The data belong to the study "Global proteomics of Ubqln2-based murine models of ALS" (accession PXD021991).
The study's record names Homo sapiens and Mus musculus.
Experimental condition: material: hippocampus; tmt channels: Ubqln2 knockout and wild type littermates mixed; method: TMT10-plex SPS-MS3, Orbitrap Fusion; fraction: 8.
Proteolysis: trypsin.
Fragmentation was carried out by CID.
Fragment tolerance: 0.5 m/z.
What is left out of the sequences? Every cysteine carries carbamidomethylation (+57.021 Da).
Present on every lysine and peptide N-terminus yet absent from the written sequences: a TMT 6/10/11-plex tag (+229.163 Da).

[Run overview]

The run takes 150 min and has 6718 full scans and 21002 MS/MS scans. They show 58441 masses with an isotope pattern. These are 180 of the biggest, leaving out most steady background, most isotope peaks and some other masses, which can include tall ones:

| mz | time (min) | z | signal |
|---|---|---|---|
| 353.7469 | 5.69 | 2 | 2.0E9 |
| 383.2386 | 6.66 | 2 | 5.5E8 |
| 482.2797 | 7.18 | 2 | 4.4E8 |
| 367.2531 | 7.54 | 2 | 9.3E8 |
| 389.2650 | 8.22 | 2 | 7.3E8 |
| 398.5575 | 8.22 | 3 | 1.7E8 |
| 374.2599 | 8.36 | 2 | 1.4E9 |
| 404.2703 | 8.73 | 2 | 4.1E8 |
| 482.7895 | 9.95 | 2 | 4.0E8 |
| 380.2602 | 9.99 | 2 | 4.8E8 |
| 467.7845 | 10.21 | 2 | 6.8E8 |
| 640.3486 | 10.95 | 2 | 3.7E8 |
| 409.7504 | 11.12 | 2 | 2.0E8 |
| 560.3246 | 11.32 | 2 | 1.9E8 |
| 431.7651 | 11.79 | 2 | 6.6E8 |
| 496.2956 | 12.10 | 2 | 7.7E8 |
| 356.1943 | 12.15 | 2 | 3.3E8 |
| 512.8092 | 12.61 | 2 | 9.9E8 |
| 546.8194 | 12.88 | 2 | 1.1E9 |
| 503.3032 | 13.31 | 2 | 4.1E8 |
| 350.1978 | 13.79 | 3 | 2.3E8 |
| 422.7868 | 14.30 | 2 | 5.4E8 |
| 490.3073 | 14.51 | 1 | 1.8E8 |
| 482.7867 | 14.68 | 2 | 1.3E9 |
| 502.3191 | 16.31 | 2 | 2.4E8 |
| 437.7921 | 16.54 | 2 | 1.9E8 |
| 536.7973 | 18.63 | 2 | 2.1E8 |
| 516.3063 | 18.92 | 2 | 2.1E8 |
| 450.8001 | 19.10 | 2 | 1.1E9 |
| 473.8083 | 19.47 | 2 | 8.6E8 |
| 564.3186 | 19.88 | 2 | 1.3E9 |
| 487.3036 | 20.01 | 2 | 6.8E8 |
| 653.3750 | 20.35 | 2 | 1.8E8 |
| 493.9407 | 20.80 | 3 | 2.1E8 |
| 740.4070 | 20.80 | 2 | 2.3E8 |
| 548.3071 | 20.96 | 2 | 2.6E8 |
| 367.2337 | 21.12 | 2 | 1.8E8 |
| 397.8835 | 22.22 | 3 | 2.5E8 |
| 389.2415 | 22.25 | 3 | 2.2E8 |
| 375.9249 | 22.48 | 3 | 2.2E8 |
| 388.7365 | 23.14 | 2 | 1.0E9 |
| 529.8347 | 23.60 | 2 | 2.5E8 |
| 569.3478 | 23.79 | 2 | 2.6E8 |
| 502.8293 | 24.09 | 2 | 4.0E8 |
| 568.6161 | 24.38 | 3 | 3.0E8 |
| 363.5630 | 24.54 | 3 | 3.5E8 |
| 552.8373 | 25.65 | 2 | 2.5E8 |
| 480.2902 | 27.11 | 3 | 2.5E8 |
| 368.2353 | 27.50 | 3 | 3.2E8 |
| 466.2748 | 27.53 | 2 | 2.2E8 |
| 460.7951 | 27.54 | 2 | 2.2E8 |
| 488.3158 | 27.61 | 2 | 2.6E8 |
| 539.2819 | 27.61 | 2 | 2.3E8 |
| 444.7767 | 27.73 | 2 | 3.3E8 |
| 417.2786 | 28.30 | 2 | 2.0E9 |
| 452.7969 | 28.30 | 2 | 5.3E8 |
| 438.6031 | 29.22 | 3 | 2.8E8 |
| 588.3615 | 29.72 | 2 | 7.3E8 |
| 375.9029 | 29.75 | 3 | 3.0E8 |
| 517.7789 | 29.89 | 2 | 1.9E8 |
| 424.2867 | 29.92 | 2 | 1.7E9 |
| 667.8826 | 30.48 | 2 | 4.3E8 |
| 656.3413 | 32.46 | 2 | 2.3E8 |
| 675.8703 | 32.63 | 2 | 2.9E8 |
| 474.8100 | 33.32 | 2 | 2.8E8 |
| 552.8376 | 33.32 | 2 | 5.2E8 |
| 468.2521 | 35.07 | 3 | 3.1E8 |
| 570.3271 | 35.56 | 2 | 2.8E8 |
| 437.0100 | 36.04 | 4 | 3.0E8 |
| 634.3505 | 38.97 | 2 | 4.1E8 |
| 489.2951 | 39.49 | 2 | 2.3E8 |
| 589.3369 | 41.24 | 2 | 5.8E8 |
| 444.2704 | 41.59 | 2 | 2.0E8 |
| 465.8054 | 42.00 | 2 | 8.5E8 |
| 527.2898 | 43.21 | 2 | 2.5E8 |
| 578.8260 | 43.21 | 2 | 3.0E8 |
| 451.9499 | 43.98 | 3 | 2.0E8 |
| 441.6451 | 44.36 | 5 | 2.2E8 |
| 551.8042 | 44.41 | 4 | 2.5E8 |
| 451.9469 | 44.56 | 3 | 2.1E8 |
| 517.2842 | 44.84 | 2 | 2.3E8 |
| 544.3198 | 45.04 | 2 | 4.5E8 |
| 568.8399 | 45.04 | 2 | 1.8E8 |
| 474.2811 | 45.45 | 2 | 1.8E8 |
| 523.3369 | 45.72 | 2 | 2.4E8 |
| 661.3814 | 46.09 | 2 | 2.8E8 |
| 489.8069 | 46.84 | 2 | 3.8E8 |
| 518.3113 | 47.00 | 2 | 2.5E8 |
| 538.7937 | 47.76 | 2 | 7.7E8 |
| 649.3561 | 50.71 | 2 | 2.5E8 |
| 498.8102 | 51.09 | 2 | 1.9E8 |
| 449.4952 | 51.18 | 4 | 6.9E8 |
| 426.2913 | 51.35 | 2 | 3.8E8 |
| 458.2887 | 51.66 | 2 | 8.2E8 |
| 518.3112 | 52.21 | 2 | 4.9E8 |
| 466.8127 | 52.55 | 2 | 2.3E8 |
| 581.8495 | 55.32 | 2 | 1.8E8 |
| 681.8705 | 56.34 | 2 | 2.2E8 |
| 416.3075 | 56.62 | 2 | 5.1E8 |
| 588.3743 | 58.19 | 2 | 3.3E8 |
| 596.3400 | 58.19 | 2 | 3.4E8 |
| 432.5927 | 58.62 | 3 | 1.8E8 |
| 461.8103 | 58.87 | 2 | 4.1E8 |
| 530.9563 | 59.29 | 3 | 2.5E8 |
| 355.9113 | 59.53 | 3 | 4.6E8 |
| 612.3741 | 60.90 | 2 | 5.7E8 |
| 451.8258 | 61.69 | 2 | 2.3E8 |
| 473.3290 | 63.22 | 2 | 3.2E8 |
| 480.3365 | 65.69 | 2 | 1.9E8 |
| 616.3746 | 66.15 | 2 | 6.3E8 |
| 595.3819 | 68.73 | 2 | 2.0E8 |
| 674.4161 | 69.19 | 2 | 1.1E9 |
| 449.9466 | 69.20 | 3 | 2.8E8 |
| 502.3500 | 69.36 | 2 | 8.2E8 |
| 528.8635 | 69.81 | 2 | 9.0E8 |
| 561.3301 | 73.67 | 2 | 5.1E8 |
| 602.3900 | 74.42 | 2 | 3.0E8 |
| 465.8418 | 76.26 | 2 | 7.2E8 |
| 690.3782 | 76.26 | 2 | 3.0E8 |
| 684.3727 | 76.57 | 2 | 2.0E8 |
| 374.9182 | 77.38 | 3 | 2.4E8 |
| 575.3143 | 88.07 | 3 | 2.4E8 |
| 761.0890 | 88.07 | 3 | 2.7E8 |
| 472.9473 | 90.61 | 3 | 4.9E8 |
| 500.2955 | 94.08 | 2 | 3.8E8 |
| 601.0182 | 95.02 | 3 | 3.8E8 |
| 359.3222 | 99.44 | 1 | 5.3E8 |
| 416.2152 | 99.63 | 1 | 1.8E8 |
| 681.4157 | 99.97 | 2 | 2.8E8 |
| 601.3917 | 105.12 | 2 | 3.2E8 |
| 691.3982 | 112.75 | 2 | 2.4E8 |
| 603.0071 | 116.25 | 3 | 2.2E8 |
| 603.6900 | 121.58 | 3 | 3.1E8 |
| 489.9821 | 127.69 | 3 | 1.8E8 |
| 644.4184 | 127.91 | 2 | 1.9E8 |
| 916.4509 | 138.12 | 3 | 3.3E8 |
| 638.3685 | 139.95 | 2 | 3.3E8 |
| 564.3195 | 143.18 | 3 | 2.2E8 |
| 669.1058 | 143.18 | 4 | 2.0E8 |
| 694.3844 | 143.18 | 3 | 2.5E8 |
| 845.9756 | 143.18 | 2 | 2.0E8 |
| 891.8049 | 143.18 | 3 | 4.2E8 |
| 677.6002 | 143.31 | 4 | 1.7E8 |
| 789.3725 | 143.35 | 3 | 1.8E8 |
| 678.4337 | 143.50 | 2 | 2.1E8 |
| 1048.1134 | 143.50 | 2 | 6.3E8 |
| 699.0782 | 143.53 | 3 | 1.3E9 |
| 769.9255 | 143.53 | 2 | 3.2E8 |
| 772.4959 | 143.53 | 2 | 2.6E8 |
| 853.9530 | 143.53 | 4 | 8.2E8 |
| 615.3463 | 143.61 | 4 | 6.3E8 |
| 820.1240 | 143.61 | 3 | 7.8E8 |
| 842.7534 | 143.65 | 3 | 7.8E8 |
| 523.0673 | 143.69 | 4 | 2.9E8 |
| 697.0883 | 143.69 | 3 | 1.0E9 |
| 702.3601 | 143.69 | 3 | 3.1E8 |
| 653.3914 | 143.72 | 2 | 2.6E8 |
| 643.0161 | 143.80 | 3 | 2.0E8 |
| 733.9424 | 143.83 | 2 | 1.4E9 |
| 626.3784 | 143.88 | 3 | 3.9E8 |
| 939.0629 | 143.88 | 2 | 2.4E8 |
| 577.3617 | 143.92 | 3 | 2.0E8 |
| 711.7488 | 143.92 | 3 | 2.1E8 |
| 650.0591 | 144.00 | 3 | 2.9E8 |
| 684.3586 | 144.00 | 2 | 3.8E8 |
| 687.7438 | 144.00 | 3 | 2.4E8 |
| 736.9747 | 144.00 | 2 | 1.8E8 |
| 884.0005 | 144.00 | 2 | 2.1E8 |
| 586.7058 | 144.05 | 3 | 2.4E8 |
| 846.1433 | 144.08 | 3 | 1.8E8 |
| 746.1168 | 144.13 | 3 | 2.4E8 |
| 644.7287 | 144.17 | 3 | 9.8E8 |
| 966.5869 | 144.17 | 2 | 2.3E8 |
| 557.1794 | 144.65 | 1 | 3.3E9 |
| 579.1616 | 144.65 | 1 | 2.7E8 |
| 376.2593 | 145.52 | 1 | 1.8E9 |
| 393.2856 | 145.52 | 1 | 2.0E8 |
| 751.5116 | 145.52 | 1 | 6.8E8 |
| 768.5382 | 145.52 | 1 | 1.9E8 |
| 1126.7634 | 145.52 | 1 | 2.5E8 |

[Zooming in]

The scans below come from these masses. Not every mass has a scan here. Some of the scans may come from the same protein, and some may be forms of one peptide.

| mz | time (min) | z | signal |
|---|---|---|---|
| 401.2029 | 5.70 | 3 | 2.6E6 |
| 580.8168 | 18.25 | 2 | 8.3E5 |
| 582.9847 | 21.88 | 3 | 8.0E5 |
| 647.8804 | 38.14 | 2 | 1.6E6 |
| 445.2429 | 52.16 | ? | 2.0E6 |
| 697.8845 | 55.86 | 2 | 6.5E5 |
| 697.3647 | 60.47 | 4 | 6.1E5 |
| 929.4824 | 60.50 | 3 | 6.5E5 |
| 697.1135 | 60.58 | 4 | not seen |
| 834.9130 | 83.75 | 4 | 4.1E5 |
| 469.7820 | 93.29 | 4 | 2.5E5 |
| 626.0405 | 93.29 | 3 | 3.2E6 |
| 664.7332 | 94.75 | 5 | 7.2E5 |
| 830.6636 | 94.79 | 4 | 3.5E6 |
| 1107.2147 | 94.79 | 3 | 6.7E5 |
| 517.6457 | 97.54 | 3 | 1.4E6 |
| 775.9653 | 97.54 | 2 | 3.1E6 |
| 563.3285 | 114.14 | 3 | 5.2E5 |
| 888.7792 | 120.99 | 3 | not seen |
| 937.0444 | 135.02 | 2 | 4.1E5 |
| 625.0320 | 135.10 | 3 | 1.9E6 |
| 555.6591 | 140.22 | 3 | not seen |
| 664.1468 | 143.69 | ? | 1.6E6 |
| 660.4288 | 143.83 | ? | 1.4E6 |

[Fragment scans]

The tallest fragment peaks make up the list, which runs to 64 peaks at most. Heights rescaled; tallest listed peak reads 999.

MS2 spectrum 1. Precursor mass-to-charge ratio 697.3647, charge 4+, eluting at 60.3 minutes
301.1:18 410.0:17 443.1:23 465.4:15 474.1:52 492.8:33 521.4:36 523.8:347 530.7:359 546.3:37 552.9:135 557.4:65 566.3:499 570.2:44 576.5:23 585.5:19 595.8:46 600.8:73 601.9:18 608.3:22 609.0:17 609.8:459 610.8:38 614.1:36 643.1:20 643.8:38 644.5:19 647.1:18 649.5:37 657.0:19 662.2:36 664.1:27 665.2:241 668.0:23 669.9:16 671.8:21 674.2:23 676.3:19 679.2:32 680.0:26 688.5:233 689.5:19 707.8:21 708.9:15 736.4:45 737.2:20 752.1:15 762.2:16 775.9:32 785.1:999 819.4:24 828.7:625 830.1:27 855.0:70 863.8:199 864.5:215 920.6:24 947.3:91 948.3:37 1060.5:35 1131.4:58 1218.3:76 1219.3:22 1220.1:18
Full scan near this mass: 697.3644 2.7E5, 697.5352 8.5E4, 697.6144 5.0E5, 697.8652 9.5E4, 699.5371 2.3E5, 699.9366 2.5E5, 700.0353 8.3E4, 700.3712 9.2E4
Candidates:
1) ASSATDGQLASPGEN[Deamidated]GEVRPGQAK - 0.85
Source protein: Protein kinase C epsilon type (Prkce, P16054)
Marked peaks:
  443.1 y(6)²⁺
  492.8 y(7)²⁺
  523.8 y(13)³⁺
  530.7 b(9)²⁺
  546.3 b(4)
  552.9 y(14)³⁺
  566.3 b(10)²⁺
  609.8 b(11)²⁺
  736.4 y(12)²⁺
  785.1 y(13)²⁺
  828.7 y(14)²⁺
  863.8 y(15)²⁺
  920.6 y(16)²⁺
  947.3 b(8)
  948.3 b(8)+i
  1060.5 b(9)
  1131.4 b(10)
  1218.3 b(11)
  1219.3 b(11)+i

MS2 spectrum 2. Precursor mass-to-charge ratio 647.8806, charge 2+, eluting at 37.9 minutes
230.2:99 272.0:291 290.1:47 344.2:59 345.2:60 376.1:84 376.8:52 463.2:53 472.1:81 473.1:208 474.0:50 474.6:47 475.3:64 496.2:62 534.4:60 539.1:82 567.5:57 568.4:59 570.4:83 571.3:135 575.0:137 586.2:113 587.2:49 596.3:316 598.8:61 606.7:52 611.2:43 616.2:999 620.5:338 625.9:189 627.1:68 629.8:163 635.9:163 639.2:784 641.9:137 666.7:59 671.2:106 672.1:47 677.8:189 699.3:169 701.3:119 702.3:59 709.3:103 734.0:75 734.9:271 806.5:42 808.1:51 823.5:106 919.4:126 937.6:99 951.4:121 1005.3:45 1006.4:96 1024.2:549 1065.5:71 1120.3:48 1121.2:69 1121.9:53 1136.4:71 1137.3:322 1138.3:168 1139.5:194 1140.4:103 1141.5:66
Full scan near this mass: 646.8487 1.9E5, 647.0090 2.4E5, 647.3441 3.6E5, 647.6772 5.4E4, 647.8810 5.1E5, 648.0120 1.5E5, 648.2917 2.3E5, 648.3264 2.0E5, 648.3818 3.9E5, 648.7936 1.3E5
Candidates:
1) NQNIGYK - 0.99
Source protein: Small conductance calcium-activated potassium channel protein 2 (Kcnn2, P58390) (or a close relative)
Marked peaks:
  344.2 b(1)
  376.1 y(1)
  472.1 b(2)
  568.4 b(3)-H2O
  586.2 b(3)
  587.2 b(3)+i
  596.3 y(3)
  639.2 prec-H2O²⁺
  699.3 b(4)
  709.3 y(4)
  823.5 y(5)
  919.4 b(6)
  951.4 y(6)

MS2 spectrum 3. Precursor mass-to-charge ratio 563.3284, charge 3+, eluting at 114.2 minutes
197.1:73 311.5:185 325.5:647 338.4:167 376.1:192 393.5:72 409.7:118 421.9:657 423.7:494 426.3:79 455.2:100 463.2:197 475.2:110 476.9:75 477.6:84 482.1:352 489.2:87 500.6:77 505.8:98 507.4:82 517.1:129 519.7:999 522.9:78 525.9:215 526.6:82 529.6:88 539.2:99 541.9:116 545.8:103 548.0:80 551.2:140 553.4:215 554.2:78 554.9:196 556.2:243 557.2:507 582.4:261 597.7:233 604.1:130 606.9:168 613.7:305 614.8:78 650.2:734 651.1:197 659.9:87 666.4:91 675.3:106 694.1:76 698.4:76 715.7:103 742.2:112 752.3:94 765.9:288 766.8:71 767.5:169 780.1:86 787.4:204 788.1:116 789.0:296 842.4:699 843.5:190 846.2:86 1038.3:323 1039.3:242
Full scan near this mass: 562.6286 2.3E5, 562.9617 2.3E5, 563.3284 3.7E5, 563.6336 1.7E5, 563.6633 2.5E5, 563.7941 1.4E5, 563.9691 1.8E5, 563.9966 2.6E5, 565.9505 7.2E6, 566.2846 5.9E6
Candidates:
1) DHPAPVPGLLSLSR - 0.95
Source protein: Superkiller complex protein 2 (Skic2, Q6NZR5)
Marked peaks:
  325.5 b(4)²⁺
  421.9 y(8)²⁺
  423.7 b(6)²⁺
  482.1 b(2)
  500.6 b(8)²⁺
  519.7 y(10)²⁺
  551.2 a(3)
  604.1 y(12)²⁺
  613.7 b(10)²⁺
  650.2 b(4)
  651.1 b(4)+i
  842.4 y(8)
  843.5 y(8)+i
  846.2 b(6)
  1038.3 y(10)
  1039.3 y(10)+i

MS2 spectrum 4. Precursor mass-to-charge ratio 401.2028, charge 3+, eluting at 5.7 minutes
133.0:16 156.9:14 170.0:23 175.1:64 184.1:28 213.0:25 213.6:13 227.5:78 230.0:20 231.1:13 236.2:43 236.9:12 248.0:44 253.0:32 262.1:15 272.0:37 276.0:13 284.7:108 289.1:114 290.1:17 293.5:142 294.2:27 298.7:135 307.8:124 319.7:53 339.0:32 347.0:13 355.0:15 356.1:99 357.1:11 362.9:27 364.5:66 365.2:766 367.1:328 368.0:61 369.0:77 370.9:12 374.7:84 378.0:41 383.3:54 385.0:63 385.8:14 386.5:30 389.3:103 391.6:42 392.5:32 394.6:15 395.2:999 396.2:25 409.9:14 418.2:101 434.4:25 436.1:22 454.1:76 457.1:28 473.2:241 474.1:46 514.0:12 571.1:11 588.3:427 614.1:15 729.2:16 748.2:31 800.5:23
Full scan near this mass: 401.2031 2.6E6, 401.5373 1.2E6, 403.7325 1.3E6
Candidates:
1) HSCDALNR - 0.99
Source protein: Pyridoxal-dependent decarboxylase domain-containing protein 1 (Pdxdc1, Q99K01)
Marked peaks:
  175.1 y(1)
  272.0 y(2)-NH3
  289.1 y(2)
  298.7 b(3)-H2O²⁺
  307.8 b(3)²⁺
  356.1 b(4)-H2O²⁺
  365.2 b(4)²⁺
  367.1 b(1)
  368.0 b(1)+i
  374.7 y(6)²⁺
  395.2 prec-H2O³⁺
  418.2 y(7)²⁺
  436.1 b(2)-H2O
  454.1 b(2)
  457.1 b(6)²⁺
  473.2 y(4)
  474.1 y(4)+i
  588.3 y(5)
  748.2 y(6)

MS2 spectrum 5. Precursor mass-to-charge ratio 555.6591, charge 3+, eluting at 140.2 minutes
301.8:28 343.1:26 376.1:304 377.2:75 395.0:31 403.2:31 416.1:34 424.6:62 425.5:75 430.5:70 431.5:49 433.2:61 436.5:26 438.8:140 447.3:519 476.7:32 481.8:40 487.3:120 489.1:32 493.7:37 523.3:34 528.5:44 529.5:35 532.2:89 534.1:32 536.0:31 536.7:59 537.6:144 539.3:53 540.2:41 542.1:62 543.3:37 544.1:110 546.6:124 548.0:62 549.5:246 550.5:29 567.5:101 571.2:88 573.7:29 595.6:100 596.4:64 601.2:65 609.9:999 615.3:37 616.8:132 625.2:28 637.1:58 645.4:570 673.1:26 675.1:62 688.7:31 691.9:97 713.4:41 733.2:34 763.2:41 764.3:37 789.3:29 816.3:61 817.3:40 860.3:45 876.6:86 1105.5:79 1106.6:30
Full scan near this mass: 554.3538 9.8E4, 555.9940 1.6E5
Candidates:
1) YQELINDIAK - 0.90
2) IGIFESPTGTGK - 0.10
The evidence is split between these peptides.
Marked peaks, taking the likeliest candidate:
  376.1 y(1)
  377.2 y(1)+i
  438.8 b(5)²⁺
  447.3 y(2)
  487.3 b(6)-H2O²⁺ or b(6)-NH3²⁺
  544.1 b(7)-H2O²⁺
  549.5 prec-H2O³⁺
  609.9 b(8)²⁺
  645.4 b(9)²⁺
  763.2 b(4)
  789.3 y(5)
  876.6 b(5)
  1105.5 b(7)
  1106.6 b(7)+i

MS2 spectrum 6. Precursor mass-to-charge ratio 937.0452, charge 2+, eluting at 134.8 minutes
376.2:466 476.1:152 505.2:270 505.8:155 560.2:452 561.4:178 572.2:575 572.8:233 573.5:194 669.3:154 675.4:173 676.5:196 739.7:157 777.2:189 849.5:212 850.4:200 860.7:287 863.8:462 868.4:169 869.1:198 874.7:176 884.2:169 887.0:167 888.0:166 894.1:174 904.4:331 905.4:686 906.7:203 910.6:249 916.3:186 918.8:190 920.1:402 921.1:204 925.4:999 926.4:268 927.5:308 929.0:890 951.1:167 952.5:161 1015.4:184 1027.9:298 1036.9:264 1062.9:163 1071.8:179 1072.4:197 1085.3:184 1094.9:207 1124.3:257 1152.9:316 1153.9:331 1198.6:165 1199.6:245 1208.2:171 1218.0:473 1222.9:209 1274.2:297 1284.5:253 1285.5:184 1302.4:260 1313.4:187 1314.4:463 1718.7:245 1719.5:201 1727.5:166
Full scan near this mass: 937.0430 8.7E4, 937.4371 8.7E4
Candidates:
1) LNDQANTLVDLAK - 0.90
Source protein: Small conductance calcium-activated potassium channel protein 2 (Kcnn2, P58390)
Marked peaks:
  376.2 y(1)
  560.2 y(3)
  572.2 b(3)
  675.4 y(4)
  868.4 b(6)-NH3
  929.0 prec-NH3²⁺
  1198.6 b(9)
  1313.4 b(10)

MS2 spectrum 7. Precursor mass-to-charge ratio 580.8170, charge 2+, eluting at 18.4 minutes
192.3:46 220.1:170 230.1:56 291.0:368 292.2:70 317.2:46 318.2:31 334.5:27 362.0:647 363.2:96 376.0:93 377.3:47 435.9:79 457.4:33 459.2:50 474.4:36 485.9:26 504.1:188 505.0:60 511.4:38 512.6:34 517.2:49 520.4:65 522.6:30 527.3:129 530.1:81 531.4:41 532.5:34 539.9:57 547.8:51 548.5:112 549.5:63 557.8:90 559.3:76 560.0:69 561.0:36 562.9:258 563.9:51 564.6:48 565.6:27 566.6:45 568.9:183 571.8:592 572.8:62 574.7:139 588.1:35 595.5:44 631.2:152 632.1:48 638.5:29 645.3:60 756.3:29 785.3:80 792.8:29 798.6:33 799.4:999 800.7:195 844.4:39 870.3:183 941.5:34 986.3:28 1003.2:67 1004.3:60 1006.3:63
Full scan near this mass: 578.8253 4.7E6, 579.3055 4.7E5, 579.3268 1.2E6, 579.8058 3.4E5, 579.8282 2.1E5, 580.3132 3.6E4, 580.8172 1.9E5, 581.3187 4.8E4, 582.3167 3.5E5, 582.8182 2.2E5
Candidates: unknown

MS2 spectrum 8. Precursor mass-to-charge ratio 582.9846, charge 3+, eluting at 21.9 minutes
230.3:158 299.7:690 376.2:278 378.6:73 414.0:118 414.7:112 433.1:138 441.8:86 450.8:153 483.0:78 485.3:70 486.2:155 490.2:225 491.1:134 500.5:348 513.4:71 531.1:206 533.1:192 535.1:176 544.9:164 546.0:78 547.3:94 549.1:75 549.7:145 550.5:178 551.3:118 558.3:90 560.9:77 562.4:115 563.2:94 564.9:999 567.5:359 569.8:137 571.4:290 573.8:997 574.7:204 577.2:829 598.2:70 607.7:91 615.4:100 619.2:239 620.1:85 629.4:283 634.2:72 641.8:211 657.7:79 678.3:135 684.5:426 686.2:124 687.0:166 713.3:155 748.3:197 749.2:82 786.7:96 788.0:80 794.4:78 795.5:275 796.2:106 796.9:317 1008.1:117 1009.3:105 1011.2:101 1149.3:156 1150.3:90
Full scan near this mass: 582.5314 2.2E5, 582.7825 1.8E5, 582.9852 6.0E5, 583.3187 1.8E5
Candidates:
1) RPDSQSVEENK - 0.99
Source protein: Zinc finger protein 608 (Znf608, Q56A10)
Marked peaks:
  299.7 b(3)²⁺
  376.2 y(1)
  441.8 b(6)-H2O²⁺
  450.8 b(6)²⁺
  483.0 b(2)
  490.2 y(2)
  500.5 b(7)²⁺
  564.9 b(8)²⁺
  577.2 prec-H2O³⁺
  598.2 b(3)
  619.2 y(3)
  620.1 y(3)+i
  629.4 b(9)²⁺
  686.2 b(10)²⁺
  748.3 y(4)
  749.2 y(4)+i
  1149.3 y(8)
  1150.3 y(8)+i

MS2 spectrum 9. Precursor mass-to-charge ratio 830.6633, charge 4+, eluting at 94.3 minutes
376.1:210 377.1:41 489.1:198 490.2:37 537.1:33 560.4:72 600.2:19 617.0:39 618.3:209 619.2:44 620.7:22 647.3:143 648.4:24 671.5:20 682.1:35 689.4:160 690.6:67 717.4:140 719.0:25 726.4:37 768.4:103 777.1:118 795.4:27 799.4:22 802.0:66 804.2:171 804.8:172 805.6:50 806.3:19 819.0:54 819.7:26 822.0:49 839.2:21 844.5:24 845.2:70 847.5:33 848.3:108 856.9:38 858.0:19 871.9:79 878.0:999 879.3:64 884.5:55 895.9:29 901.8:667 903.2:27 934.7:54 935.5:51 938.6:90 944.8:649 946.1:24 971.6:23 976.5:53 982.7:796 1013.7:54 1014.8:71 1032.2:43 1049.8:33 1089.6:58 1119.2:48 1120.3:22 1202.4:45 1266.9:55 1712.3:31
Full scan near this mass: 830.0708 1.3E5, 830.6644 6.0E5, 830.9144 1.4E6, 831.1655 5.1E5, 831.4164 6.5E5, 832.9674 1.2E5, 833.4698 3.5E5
Candidates:
1) SSQASGMSEQASATCPPRDPEQVAELK - 0.99
Source protein: General vesicular transport factor p115 (Uso1, Q9Z1Z0)
Marked peaks:
  376.1 y(1)
  377.1 y(1)+i
  489.1 y(2)
  490.2 y(2)+i
  618.3 y(3)
  619.2 y(3)+i
  647.3 y(15)³⁺ or b(11)²⁺
  689.4 y(4)
  717.4 b(13)-H2O²⁺
  726.4 b(13)²⁺
  777.1 b(14)²⁺
  804.8 y(12)²⁺
  848.3 b(15)-H2O²⁺ or b(15)-NH3²⁺
  856.9 b(15)²⁺
  884.5 y(13)²⁺
  944.8 b(17)-H2O²⁺
  1032.2 b(18)²⁺
  1049.8 y(17)²⁺
  1089.6 b(19)²⁺
  1202.4 b(21)²⁺

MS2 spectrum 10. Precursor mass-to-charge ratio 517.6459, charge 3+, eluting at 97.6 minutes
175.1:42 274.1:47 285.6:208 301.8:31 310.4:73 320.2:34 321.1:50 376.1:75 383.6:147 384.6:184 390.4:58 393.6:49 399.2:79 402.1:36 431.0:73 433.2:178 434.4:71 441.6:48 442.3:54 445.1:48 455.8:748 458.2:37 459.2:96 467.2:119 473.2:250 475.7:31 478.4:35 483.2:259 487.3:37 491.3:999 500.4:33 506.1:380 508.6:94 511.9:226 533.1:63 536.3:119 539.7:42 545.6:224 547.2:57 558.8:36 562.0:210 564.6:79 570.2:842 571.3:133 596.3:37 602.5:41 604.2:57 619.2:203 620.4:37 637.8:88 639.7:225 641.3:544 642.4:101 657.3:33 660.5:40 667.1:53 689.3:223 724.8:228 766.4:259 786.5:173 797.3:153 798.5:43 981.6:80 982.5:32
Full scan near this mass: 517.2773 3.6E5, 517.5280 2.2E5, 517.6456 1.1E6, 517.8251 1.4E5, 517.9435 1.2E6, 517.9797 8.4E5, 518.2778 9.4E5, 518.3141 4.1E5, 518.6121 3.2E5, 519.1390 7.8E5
Candidates:
1) AVPVSNIAPAAVGR - 0.99
Source protein: Pyridoxal-dependent decarboxylase domain-containing protein 1 (Pdxdc1, Q99K01)
Marked peaks:
  175.1 y(1)
  285.6 y(6)²⁺
  321.1 y(7)²⁺
  402.1 y(4)
  455.8 b(7)²⁺
  473.2 y(5)
  478.4 y(10)²⁺
  491.3 b(8)²⁺
  511.9 prec-H2O³⁺
  539.7 b(9)²⁺
  570.2 y(6)
  571.3 y(6)+i
  596.3 b(4)
  641.3 y(7)
  642.4 y(7)+i
  660.5 b(12)²⁺
  689.3 b(13)²⁺
  797.3 b(6)
  798.5 b(6)+i
  981.6 b(8)
  982.5 b(8)+i

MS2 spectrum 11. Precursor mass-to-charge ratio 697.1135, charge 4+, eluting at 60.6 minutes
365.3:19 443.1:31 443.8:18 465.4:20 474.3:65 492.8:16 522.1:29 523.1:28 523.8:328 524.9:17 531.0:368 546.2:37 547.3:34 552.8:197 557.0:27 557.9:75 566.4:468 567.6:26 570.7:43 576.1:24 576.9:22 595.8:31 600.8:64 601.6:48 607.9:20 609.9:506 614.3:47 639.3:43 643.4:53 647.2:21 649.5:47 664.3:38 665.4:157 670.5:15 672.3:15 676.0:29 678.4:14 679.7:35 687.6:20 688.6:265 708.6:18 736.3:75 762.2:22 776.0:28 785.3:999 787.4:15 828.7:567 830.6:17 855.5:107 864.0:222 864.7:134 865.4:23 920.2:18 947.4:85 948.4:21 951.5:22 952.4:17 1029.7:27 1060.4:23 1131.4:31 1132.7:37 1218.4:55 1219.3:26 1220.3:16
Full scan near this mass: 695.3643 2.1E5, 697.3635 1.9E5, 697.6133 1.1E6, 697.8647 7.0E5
Against scan 1, this peptide measures about 1.00 Da lighter. The peaks in common include that scan's b(4), b(8), b(9)²⁺, b(10)²⁺ and b(11)²⁺.
Candidates:
1) ASSATDGQLASPGENGEVRPGQAK - 0.90
Source protein: Protein kinase C epsilon type (Prkce, P16054)
Marked peaks:
  531.0 b(9)²⁺
  546.2 b(4)
  566.4 b(10)²⁺
  609.9 b(11)²⁺
  947.4 b(8)
  948.4 b(8)+i

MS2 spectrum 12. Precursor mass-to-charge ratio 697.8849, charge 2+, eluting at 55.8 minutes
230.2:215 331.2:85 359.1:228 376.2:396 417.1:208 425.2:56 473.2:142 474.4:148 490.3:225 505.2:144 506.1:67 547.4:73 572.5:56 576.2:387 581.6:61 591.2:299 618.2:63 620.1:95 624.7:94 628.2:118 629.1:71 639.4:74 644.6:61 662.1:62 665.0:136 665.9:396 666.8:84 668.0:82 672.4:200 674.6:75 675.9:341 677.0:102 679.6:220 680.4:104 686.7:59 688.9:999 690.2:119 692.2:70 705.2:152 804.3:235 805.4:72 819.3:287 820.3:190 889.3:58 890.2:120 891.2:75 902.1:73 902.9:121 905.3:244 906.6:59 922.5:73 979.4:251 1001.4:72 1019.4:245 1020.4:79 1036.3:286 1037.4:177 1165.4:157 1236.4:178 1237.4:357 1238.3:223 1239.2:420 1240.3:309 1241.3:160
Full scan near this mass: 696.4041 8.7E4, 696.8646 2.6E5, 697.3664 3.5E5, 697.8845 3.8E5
Candidates:
1) EMTVEAEK - 0.99
Source protein: Ankyrin repeat and IBR domain-containing protein 1 (Ankib1, Q6ZPS6)
Marked peaks:
  331.2 a(1)
  359.1 b(1)
  376.2 y(1)
  490.3 b(2)
  505.2 y(2)
  576.2 y(3)
  591.2 b(3)
  688.9 prec-H2O²⁺
  690.2 b(4)
  705.2 y(4)
  804.3 y(5)
  805.4 y(5)+i
  819.3 b(5)
  820.3 b(5)+i
  890.2 b(6)
  891.2 b(6)+i
  905.3 y(6)
  1001.4 b(7)-H2O
  1019.4 b(7)
  1020.4 b(7)+i
  1036.3 y(7)
  1037.4 y(7)+i

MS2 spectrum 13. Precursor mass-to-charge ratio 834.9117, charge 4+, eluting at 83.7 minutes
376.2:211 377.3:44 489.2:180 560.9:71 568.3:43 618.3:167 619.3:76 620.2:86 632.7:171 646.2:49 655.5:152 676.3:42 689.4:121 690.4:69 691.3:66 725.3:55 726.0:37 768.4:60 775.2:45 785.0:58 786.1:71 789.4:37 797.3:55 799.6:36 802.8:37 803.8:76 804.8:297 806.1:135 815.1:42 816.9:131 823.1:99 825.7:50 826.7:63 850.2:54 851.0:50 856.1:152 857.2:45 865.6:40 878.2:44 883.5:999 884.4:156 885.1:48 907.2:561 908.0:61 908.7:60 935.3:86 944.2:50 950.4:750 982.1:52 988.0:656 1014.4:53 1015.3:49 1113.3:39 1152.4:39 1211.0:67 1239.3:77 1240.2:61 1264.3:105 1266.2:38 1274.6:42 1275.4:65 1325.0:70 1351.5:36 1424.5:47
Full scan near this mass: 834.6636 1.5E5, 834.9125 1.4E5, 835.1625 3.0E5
Candidates:
1) SSQASGM[Oxidation]SEQASATCPPRDPEQVAELK as its M+1 isotope - 0.60
2) SSQ[Deamidated]ASGM[Oxidation]SEQASATCPPRDPEQVAELK - 0.15
3) SSQASGM[Oxidation]SEQ[Deamidated]ASATCPPRDPEQVAELK - 0.10
Source protein: General vesicular transport factor p115 (Uso1, Q9Z1Z0)
Marked peaks, taking the likeliest candidate:
  376.2 y(1)
  377.3 y(1)+i
  489.2 y(2)
  618.3 y(3)
  619.3 y(3)+i
  655.5 b(11)²⁺
  689.4 y(4)
  785.0 b(14)²⁺
  804.8 y(12)²⁺
  856.1 b(15)-H2O²⁺
  935.3 y(14)²⁺
  1274.6 b(22)²⁺

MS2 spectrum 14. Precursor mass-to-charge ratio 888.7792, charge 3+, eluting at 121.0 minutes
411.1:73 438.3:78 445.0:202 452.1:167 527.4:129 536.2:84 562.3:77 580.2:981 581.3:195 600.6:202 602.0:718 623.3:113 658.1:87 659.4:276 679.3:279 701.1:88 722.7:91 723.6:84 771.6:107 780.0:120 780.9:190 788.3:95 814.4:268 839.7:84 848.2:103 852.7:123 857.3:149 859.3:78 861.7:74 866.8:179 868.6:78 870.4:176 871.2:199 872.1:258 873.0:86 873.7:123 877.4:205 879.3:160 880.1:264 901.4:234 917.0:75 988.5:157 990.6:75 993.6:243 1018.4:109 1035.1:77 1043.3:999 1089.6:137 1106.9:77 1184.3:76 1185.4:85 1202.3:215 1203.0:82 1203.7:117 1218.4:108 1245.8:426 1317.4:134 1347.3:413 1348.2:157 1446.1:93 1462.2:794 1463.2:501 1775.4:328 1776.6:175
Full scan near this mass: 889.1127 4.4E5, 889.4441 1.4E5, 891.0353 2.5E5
Candidates:
1) LQETLSSTEEDPSEPLVQNYR - 0.99
Source protein: Carbonic anhydrase 14 (Ca14, Q9WVT6)
Marked peaks:
  452.1 y(3)
  562.3 y(4)-H2O
  580.2 y(4)
  581.3 y(4)+i
  602.0 y(10)²⁺
  659.4 y(11)²⁺
  679.3 y(5)
  701.1 b(4)
  722.7 b(11)-H2O²⁺
  771.6 b(12)-H2O²⁺
  780.9 b(12)²⁺
  788.3 y(13)²⁺
  814.4 b(5)
  879.3 b(14)-H2O²⁺
  901.4 b(6)
  917.0 y(16)-H2O²⁺
  988.5 b(7)
  993.6 b(16)²⁺
  1018.4 y(8)
  1043.3 b(17)²⁺
  1089.6 b(8)
  1106.9 b(18)²⁺
  1202.3 y(10)
  1218.4 b(9)
  1245.8 b(20)²⁺
  1317.4 y(11)

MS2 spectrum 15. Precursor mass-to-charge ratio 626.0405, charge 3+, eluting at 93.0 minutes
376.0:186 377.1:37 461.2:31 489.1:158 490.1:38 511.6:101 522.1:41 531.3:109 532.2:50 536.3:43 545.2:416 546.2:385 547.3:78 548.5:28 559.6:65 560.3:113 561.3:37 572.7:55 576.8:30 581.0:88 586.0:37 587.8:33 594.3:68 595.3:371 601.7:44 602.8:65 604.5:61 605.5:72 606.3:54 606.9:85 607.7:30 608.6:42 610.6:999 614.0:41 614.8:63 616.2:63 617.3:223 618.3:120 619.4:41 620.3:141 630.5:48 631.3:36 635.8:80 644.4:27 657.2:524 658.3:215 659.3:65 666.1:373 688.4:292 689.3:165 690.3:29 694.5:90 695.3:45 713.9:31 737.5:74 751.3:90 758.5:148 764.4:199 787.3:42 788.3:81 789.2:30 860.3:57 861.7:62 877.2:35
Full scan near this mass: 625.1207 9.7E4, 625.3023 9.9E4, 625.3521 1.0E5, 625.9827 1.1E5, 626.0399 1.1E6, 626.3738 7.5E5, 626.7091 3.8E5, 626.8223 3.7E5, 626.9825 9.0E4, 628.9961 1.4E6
Candidates:
1) QIADTPPHVAAGLK - 0.99
Source protein: Splicing factor 45 (Rbm17, Q8JZX4)
Marked peaks:
  376.0 y(1)
  377.1 y(1)+i
  489.1 y(2)
  490.1 y(2)+i
  511.6 y(8)²⁺
  545.2 b(8)²⁺
  560.3 y(9)²⁺
  595.3 b(9)²⁺
  610.6 y(10)²⁺
  617.3 y(4)
  618.3 y(4)+i
  657.2 b(4)
  658.3 b(4)+i
  666.1 b(11)²⁺
  688.4 y(5)
  689.3 y(5)+i
  694.5 b(12)²⁺ or y(12)-H2O²⁺
  787.3 y(6)

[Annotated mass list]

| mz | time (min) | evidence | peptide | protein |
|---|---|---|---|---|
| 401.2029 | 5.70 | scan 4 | HSCDALNR | Pdxdc1 |
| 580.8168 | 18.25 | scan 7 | not assigned | - |
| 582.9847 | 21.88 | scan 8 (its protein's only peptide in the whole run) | RPDSQSVEENK | Znf608 (rests on one peptide) |
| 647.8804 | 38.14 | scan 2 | NQNIGYK | Kcnn2 (or a close relative) |
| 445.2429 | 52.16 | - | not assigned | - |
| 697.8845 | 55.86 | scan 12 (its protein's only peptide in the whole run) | EMTVEAEK | Ankib1 (rests on one peptide) |
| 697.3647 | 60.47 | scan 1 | ASSATDGQLASPGEN[Deamidated]GEVRPGQAK | Prkce |
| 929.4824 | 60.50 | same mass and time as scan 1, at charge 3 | ASSATDGQLASPGEN[Deamidated]GEVRPGQAK | Prkce |
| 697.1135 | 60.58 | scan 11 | ASSATDGQLASPGENGEVRPGQAK | Prkce |
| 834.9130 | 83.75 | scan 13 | SSQASGM[Oxidation]SEQASATCPPRDPEQVAELK as its M+1 isotope (modification uncertain) | Uso1 |
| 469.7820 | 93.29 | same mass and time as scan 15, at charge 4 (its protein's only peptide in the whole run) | QIADTPPHVAAGLK | Rbm17 (rests on one peptide) |
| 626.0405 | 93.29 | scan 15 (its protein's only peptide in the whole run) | QIADTPPHVAAGLK | Rbm17 (rests on one peptide) |
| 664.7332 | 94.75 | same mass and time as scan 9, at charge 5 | SSQASGMSEQASATCPPRDPEQVAELK | Uso1 |
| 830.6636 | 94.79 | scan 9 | SSQASGMSEQASATCPPRDPEQVAELK | Uso1 |
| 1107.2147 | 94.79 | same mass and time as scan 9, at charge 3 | SSQASGMSEQASATCPPRDPEQVAELK | Uso1 |
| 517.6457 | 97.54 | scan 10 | AVPVSNIAPAAVGR | Pdxdc1 |
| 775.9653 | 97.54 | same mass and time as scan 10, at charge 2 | AVPVSNIAPAAVGR | Pdxdc1 |
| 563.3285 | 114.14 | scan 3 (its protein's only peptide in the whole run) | DHPAPVPGLLSLSR | Skic2 (rests on one peptide) |
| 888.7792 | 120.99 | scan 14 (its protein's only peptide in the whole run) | LQETLSSTEEDPSEPLVQNYR | Ca14 (rests on one peptide) |
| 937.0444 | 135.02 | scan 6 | LNDQANTLVDLAK | Kcnn2 |
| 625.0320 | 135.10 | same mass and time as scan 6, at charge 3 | LNDQANTLVDLAK | Kcnn2 |
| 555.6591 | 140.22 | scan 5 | YQELINDIAK | - |
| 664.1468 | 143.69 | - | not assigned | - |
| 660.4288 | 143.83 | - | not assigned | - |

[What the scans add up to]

- Scans 2 and 6: 2 peptides of Small conductance calcium-activated potassium channel protein 2 (Kcnn2, P58390). These scans cover residues 374-380 and 732-744 of its 839 residues. 1 of the peptides could also come from a close relative.
- Scans 4 and 10: 2 peptides of Pyridoxal-dependent decarboxylase domain-containing protein 1 (Pdxdc1, Q99K01). These scans cover residues 407-420 and 423-430 of its 787 residues.